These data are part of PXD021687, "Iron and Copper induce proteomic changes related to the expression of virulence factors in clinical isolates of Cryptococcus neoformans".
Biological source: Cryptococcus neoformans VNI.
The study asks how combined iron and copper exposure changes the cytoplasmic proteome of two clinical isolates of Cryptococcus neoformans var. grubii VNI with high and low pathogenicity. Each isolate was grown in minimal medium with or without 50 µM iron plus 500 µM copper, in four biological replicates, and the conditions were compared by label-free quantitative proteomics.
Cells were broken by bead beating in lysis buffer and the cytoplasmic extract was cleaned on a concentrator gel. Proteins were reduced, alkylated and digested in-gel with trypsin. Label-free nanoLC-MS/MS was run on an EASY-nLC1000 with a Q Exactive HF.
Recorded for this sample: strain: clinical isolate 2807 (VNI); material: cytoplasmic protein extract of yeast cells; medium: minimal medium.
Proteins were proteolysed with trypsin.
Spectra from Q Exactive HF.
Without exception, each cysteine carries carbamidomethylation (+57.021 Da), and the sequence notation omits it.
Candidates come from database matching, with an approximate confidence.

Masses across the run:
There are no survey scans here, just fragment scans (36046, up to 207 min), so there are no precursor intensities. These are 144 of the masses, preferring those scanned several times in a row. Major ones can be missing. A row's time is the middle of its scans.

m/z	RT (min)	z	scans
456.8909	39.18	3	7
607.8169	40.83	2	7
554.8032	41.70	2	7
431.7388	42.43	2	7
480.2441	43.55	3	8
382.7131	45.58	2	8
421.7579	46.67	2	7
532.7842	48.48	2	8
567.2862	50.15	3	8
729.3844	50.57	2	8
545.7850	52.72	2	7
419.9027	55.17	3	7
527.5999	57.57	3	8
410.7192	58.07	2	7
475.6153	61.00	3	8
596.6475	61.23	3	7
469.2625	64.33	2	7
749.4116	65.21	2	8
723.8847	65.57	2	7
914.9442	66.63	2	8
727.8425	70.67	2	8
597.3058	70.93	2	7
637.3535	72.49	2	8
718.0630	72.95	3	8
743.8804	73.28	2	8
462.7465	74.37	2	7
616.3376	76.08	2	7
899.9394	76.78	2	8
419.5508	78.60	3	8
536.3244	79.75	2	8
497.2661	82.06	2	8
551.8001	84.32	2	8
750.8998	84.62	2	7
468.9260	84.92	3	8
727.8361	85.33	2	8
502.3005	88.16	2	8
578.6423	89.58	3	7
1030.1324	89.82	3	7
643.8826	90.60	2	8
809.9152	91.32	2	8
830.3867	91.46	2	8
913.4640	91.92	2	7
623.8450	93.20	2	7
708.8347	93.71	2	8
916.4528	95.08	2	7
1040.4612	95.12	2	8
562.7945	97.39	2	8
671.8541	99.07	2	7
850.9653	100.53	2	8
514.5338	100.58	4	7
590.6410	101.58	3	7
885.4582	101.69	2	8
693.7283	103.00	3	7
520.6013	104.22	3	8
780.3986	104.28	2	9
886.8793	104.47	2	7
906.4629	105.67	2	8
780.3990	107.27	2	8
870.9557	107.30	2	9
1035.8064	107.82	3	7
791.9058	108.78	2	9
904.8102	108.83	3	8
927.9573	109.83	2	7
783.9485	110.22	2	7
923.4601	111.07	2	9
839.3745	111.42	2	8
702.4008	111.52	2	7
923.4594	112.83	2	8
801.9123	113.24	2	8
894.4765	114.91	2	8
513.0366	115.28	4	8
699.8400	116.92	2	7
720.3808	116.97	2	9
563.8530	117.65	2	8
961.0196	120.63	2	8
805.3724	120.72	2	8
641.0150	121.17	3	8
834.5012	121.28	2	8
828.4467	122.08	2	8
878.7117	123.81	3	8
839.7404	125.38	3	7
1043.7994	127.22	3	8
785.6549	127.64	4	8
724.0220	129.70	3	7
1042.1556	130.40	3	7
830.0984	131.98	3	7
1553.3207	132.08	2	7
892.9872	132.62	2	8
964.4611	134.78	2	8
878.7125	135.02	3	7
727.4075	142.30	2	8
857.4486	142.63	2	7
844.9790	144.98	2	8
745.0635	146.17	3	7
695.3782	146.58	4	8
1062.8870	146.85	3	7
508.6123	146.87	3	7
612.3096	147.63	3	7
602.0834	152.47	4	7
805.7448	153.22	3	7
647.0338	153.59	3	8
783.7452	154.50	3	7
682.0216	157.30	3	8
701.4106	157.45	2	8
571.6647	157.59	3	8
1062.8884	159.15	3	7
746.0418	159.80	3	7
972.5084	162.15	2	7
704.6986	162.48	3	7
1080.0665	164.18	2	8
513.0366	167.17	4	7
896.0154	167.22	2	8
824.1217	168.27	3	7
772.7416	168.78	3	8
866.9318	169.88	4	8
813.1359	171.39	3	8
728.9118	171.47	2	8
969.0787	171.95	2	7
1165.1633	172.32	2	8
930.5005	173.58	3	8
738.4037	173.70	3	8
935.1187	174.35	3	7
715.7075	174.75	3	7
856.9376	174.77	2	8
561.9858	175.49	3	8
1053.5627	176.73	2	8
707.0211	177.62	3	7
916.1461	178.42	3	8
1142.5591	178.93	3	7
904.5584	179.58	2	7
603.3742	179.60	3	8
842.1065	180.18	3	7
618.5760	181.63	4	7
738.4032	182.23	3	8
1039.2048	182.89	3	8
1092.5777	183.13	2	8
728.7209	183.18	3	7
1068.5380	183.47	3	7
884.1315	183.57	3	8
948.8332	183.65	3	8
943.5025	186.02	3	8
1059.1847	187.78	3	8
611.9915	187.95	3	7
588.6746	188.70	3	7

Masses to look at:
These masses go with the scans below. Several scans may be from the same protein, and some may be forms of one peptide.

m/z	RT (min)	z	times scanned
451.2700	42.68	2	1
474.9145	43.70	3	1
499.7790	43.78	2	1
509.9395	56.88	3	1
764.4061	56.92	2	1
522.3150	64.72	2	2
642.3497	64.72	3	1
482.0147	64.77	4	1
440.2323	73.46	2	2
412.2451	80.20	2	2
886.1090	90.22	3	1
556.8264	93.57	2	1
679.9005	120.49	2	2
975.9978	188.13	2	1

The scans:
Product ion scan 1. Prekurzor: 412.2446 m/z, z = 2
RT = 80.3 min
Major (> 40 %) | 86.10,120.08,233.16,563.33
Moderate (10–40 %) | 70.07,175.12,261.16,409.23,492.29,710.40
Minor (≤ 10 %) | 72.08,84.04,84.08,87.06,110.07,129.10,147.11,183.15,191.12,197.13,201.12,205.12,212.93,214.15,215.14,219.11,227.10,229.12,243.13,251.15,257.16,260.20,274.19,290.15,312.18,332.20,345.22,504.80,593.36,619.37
Peptide call: LFAFAVR
Certainty: firm, 99%
Ions assigned:
72.08	V immonium
86.10	L/I immonium
120.08	F immonium
175.12	y1
191.12	internal-FA-CO
219.11	internal-FA
233.16	a2
257.16	y2-NH3
261.16	b2
274.19	y2
290.15	internal-AFA
332.20	b3
345.22	y3
492.29	y4
563.33	y5
710.40	y6

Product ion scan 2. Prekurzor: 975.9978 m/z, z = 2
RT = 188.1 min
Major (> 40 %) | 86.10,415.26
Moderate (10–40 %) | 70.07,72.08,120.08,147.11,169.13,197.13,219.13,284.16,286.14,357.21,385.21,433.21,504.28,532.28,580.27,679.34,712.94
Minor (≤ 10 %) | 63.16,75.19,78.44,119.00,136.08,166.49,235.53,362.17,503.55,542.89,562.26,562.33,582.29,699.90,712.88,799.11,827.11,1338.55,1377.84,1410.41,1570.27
Peptide call: AVDVFFPAEALNDFPVSL
Certainty: good, 90%
Ions assigned:
70.07	P immonium
72.08	V immonium
86.10	L/I immonium
120.08	F immonium
169.13	internal-PV-CO
197.13	internal-PV
219.13	y2
284.16	internal-PVS
286.14	b3
357.21	a4
362.17	internal-DVF
385.21	b4
415.26	y4
504.28	a5
532.28	b5
562.33	y5
679.34	b6

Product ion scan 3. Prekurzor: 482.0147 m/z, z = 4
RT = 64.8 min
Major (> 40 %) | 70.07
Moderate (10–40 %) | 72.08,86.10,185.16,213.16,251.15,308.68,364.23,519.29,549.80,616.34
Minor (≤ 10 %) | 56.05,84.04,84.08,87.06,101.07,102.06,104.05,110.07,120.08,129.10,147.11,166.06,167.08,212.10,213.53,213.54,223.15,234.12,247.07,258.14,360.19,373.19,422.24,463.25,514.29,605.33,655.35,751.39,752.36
Peptide call: LHIVEIGHQAPNPPFQK
Certainty: firm, 99%
Ions assigned:
70.07	P immonium
72.08	V immonium
84.04	E-H2O immonium
84.08	K-NH3 immonium
86.10	L/I immonium
87.06	N immonium
101.07	Q immonium
102.06	E immonium
110.07	H immonium
120.08	F immonium
129.10	y1-H2O
147.11	y1
185.16	internal-IV-CO
212.10	internal-PN
213.16	internal-IV
223.15	a2
251.15	b2
258.14	y2-NH3
308.68	y5^2+
364.23	b3
373.19	internal-PFQ
422.24	y3
514.29	b9^2+
519.29	y4
549.80	b10^2+
616.34	y5
655.35	b12^2+

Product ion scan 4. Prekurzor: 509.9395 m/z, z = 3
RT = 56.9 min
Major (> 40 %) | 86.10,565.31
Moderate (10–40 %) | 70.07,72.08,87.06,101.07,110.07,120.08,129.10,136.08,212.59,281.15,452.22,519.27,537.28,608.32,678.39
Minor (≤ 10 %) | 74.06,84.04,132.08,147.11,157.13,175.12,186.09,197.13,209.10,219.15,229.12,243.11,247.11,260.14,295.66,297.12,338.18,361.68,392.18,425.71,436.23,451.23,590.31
Peptide call: HANLTANQIINYR
Certainty: firm, 99%
Ions assigned:
74.06	T immonium
84.04	Q-NH3 immonium
86.10	L/I immonium
87.06	N immonium
101.07	Q immonium
110.07	H immonium
136.08	Y immonium
175.12	y1
186.09	internal-AN
209.10	b2
243.11	internal-NQ
260.14	b5-H2O^2+
295.66	b6-H2O^2+
338.18	y2
361.68	b7^2+
425.71	b8^2+
436.23	b4
452.22	y3
519.27	b5-H2O
537.28	b5
565.31	y4
590.31	b6-H2O
608.32	b6
678.39	y5

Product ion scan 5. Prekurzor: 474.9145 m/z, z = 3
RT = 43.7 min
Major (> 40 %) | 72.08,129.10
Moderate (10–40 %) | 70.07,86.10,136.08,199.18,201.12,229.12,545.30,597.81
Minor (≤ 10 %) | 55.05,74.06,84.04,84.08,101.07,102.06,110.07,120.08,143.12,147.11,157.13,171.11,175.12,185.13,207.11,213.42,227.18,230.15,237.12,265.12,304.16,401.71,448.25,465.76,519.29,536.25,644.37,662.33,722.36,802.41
Peptide call: VEYTKPADAPGFK
Certainty: firm, 99%
Ions assigned:
70.07	P immonium
72.08	V immonium
74.06	y1^2+
84.04	E-H2O immonium
84.08	K-NH3 immonium
102.06	E immonium
120.08	F immonium
129.10	y1-H2O
136.08	Y immonium
147.11	y1
201.12	a2
229.12	b2
230.15	internal-TK
237.12	internal-YT-CO
265.12	internal-YT
401.71	y8^2+
448.25	y4
465.76	y9^2+
519.29	y5
597.81	y11^2+
662.33	y12^2+
802.41	y8

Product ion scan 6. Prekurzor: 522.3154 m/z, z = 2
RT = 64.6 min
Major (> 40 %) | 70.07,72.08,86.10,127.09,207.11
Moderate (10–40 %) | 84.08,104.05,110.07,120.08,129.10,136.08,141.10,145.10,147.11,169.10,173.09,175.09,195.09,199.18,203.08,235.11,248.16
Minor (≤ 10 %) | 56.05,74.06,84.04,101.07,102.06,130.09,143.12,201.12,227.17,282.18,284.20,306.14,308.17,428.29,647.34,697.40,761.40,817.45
Peptide call: HGILYLVTK
Certainty: firm, 99%
Ions assigned:
72.08	V immonium
74.06	T immonium
84.08	K-NH3 immonium
86.10	L/I immonium
110.07	H immonium
129.10	y1-H2O
130.09	y1-NH3
136.08	Y immonium
147.11	y1
195.09	b2
248.16	y2
284.20	internal-GIL
308.17	b3
697.40	b6

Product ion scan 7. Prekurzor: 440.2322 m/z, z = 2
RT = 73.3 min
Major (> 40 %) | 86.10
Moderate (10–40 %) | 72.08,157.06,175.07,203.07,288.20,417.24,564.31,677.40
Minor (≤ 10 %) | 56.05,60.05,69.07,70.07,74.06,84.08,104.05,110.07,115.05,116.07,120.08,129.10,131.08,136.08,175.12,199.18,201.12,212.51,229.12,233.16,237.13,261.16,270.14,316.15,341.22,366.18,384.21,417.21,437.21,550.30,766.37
Peptide call: SDLFEIR
Certainty: firm, 99%
Ions assigned:
60.05	a1
86.10	L/I immonium
120.08	F immonium
175.07	a2
175.12	y1
201.12	internal-DL-CO
203.07	b2
229.12	internal-DL
233.16	internal-LF-CO
261.16	internal-LF
288.20	y2
316.15	b3
417.24	y3
564.31	y4
677.40	y5

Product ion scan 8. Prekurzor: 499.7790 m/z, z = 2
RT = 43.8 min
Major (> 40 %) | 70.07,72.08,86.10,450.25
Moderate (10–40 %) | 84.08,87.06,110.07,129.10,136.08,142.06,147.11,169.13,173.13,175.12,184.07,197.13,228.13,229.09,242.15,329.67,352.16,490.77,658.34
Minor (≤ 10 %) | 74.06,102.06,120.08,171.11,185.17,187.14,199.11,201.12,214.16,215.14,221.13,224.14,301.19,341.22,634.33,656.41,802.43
Peptide call: VPGEGGLIEK
Certainty: good, 90%
Ions assigned:
70.07	P immonium
72.08	V immonium
84.08	K-NH3 immonium
86.10	L/I immonium
102.06	E immonium
129.10	y1-H2O
147.11	y1
169.13	a2
171.11	internal-GL
197.13	b2
228.13	internal-GGL
341.22	internal-GGLI
450.25	y9^2+
490.77	p-H2O^2+
802.43	y8

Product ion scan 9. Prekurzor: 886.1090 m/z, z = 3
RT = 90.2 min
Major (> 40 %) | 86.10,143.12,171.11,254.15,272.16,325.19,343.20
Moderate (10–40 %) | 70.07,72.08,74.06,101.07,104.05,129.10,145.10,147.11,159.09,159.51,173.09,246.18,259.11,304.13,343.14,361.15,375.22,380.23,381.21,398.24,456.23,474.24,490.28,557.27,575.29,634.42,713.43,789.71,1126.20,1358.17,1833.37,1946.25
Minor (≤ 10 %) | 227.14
Peptide call: GLTAMTGTNAYIYQYHNPATLEVK
Certainty: good, 90%
Ions assigned:
70.07	P immonium
72.08	V immonium
74.06	y1^2+
86.10	L/I immonium
101.07	Q immonium
104.05	M immonium
129.10	y1-H2O
143.12	a2
145.10	internal-TA-CO
147.11	y1
171.11	b2
173.09	internal-TA
246.18	y2
254.15	b3-H2O
272.16	b3
304.13	internal-TAM
325.19	b4-H2O
343.20	b4
361.15	internal-AMTG
375.22	y3
456.23	b5-H2O
474.24	b5
557.27	b6-H2O
575.29	b6

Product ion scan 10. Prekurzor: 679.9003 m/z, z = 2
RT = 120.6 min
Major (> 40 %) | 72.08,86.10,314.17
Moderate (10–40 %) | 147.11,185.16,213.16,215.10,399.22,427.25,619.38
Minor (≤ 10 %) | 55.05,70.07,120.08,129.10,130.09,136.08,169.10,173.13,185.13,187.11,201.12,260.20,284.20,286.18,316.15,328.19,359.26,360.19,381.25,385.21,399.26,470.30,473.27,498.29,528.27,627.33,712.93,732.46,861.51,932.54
Peptide call: VDVLAEIPYVIK
Certainty: firm, 99%
Ions assigned:
70.07	P immonium
72.08	V immonium
86.10	L/I immonium
129.10	y1-H2O
130.09	y1-NH3
136.08	Y immonium
147.11	y1
185.13	internal-LA
185.16	internal-VL-CO
187.11	a2
213.16	internal-VL
215.10	b2
260.20	y2
284.20	internal-VLA
286.18	a3
314.17	b3
328.19	internal-DVL
359.26	y3
360.19	internal-PYV
399.22	internal-DVLA
399.26	a4
427.25	b4
470.30	a5
473.27	internal-IPYV
498.29	b5
619.38	y5
627.33	b6
732.46	y6
861.51	y7
932.54	y8

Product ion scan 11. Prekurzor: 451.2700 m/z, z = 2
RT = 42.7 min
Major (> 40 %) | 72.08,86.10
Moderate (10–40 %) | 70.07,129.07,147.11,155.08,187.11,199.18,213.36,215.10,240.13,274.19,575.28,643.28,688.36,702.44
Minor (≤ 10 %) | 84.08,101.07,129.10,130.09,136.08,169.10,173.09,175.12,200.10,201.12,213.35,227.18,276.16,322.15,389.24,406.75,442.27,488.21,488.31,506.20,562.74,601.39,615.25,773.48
Peptide call: AGATLVIEK
Certainty: firm, 99%
Ions assigned:
72.08	V immonium
84.08	K-NH3 immonium
86.10	L/I immonium
101.07	a2
129.07	b2
129.10	y1-H2O
130.09	y1-NH3
147.11	y1
155.08	internal-AT-H2O
173.09	internal-AT
200.10	b3
276.16	y2
389.24	y3
406.75	y8-H2O^2+
442.27	p-H2O^2+
488.31	y4
601.39	y5
702.44	y6
773.48	y7

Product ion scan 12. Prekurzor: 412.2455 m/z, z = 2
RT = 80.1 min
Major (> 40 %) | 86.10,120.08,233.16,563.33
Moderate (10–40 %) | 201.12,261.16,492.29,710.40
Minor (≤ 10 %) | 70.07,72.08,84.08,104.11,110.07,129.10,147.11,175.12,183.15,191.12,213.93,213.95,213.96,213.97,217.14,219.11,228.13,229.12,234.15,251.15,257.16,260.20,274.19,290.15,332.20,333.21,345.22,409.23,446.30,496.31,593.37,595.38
The same precursor as scan 1 and at about the same time. Shared peaks include scan 1's b2, b3, y1, y2, y3, y4, y5 and y6.
Peptide call: LFAFAVR
Certainty: firm, 99%
Ions assigned:
72.08	V immonium
86.10	L/I immonium
120.08	F immonium
175.12	y1
191.12	internal-FA-CO
219.11	internal-FA
233.16	a2
257.16	y2-NH3
261.16	b2
274.19	y2
290.15	internal-AFA
332.20	b3
345.22	y3
492.29	y4
563.33	y5
710.40	y6

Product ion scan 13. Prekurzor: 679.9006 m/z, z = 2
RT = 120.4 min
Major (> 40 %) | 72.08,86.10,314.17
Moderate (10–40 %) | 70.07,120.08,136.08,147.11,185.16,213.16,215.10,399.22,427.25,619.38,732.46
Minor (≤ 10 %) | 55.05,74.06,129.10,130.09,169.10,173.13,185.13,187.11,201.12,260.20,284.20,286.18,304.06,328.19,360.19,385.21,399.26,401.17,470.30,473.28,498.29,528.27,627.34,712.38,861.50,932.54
The same precursor as scan 10 and at about the same time. Recurring here: scan 10's b5, b6, y1, y2, y5, y6, y7 and y8.
Peptide call: VDVLAEIPYVIK
Certainty: firm, 99%
Ions assigned:
70.07	P immonium
72.08	V immonium
86.10	L/I immonium
129.10	y1-H2O
130.09	y1-NH3
136.08	Y immonium
147.11	y1
185.13	internal-LA
185.16	internal-VL-CO
187.11	a2
213.16	internal-VL
215.10	b2
260.20	y2
284.20	internal-VLA
286.18	a3
314.17	b3
328.19	internal-DVL
360.19	internal-PYV
399.22	internal-DVLA
399.26	a4
427.25	b4
470.30	a5
473.28	internal-IPYV
498.29	b5
619.38	y5
627.34	b6
732.46	y6
861.50	y7
932.54	y8

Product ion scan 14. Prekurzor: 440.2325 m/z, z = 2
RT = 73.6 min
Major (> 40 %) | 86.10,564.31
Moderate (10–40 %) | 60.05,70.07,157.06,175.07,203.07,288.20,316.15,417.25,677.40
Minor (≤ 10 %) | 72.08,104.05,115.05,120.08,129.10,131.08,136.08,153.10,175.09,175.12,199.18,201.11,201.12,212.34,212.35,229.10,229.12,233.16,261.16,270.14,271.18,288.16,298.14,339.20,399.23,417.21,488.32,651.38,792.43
The same precursor as scan 7 and at about the same time. Shared peaks include that scan's b2, b3, y1, y2, y3, y4 and y5.
Peptide call: SDLFEIR
Certainty: firm, 99%
Ions assigned:
60.05	a1
86.10	L/I immonium
120.08	F immonium
175.07	a2
175.12	y1
201.12	internal-DL-CO
203.07	b2
229.12	internal-DL
233.16	internal-LF-CO
261.16	internal-LF
271.18	y2-NH3
288.16	a3
288.20	y2
298.14	b3-H2O
316.15	b3
339.20	y5^2+
399.23	y3-H2O
417.25	y3
564.31	y4
677.40	y5
792.43	y6

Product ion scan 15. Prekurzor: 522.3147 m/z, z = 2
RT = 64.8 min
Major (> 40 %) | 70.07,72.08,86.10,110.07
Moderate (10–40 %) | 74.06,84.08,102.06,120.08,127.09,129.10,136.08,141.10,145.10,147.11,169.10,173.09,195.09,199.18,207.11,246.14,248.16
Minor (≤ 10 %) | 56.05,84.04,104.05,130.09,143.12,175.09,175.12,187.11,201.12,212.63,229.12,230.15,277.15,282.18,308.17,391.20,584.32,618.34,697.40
The same precursor as scan 6 and at about the same time. Recurring here: that scan's b2, b3, b6, y1 and y2.
Peptide call: HGILYLVTK
Certainty: firm, 99%
Ions assigned:
72.08	V immonium
74.06	T immonium
84.08	K-NH3 immonium
86.10	L/I immonium
110.07	H immonium
129.10	y1-H2O
130.09	y1-NH3
136.08	Y immonium
147.11	y1
195.09	b2
201.12	internal-VT
230.15	y2-H2O
248.16	y2
277.15	internal-LY
308.17	b3
584.32	b5
697.40	b6

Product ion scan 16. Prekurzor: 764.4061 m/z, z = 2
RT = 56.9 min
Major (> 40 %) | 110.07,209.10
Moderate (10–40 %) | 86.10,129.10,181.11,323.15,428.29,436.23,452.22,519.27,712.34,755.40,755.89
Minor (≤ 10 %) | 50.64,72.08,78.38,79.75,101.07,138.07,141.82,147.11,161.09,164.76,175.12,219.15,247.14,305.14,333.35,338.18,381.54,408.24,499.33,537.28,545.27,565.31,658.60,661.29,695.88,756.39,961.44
Same neutral mass as scan 4, at another charge and at about the same time. Recurring here: scan 4's b2, b4, b5, y1, y2, y3 and y4.
Peptide call: HANLTANQIINYR
Certainty: firm, 99%
Ions assigned:
86.10	L/I immonium
101.07	Q immonium
110.07	H immonium
175.12	y1
181.11	a2
209.10	b2
305.14	b3-H2O
323.15	b3
338.18	y2
408.24	a4
436.23	b4
452.22	y3
519.27	b5-H2O
537.28	b5
565.31	y4
695.88	y12^2+
755.40	p-H2O^2+
755.89	p-NH3^2+

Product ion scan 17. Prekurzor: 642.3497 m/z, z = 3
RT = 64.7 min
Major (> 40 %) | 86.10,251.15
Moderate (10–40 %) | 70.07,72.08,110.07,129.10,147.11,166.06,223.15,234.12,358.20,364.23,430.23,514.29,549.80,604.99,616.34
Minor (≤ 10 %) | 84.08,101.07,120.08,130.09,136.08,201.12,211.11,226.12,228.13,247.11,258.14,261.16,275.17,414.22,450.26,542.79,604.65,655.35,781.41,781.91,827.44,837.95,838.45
Same neutral mass as scan 3, in a different charge state and at about the same time. The peaks in common include that scan's b2, b3, b9^2+, b10^2+, b12^2+, y1 and y5.
Peptide call: LHIVEIGHQAPNPPFQK
Certainty: firm, 99%
Ions assigned:
70.07	P immonium
72.08	V immonium
84.08	K-NH3 immonium
86.10	L/I immonium
101.07	Q immonium
110.07	H immonium
120.08	F immonium
129.10	y1-H2O
130.09	y1-NH3
147.11	y1
223.15	a2
251.15	b2
258.14	y2-NH3
275.17	y2
364.23	b3
414.22	y7^2+
450.26	b8^2+
514.29	b9^2+
549.80	b10^2+
604.65	y16^3+
604.99	y16^3+ isotope
616.34	y5
655.35	b12^2+
781.41	y14^2+
781.91	y14^2+ isotope
827.44	y7
837.95	y15^2+
838.45	y15^2+ isotope

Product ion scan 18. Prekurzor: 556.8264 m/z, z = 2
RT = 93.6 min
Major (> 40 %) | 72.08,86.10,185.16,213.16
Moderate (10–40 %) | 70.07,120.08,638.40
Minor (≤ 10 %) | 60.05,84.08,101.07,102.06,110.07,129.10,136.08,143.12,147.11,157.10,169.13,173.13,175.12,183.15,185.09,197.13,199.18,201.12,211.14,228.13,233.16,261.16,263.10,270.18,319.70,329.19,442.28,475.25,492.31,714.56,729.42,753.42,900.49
Peptide call: VLFDPVLGPR
Certainty: firm, 99%
Ions assigned:
70.07	P immonium
72.08	V immonium
86.10	L/I immonium
120.08	F immonium
169.13	internal-PV-CO
175.12	y1
185.16	a2
197.13	internal-PV
213.16	b2
233.16	internal-LF-CO
261.16	internal-LF
263.10	internal-FD
270.18	internal-VLG
319.70	y6^2+
329.19	y3
442.28	y4
475.25	b4
638.40	y6
753.42	y7
900.49	y8

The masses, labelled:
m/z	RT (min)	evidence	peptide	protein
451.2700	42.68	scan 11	AGATLVIEK	Survival factor 1 (J9VGM7)
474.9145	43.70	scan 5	VEYTKPADAPGFK	Survival factor 1 (J9VGM7)
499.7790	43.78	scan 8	VPGEGGLIEK	Survival factor 1 (J9VGM7)
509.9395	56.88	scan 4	HANLTANQIINYR	Clathrin heavy chain (J9VV68)
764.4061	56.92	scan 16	HANLTANQIINYR	Clathrin heavy chain (J9VV68)
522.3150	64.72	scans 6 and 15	HGILYLVTK	Clathrin heavy chain (J9VV68)
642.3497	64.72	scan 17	LHIVEIGHQAPNPPFQK	Clathrin heavy chain (J9VV68)
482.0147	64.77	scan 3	LHIVEIGHQAPNPPFQK	Clathrin heavy chain (J9VV68)
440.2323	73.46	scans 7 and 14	SDLFEIR	Survival factor 1 (J9VGM7)
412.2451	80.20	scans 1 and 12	LFAFAVR	Clathrin heavy chain (J9VV68)
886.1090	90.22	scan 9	GLTAMTGTNAYIYQYHNPATLEVK	Survival factor 1 (J9VGM7)
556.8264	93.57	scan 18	VLFDPVLGPR	Metallo-beta-lactamase domain-containing protein (J9VR90)
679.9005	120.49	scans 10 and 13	VDVLAEIPYVIK	Survival factor 1 (J9VGM7)
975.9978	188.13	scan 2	AVDVFFPAEALNDFPVSL	Clathrin heavy chain (J9VV68)

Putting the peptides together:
- Scans 1, 2, 3, 4, 6, 12, 15, 16 and 17: 5 peptides of Clathrin heavy chain (CNAG_04904, J9VV68). These scans cover residues 148-160, 227-233, 240-256, 258-275 and 281-289 of its 1684 residues.
- Scans 5, 7, 8, 9, 10, 11, 13 and 14: 6 peptides of Survival factor 1 (CNAG_00356, J9VGM7). These scans cover residues 116-122, 147-159, 345-353, 357-378 and 380-403 of its 424 residues.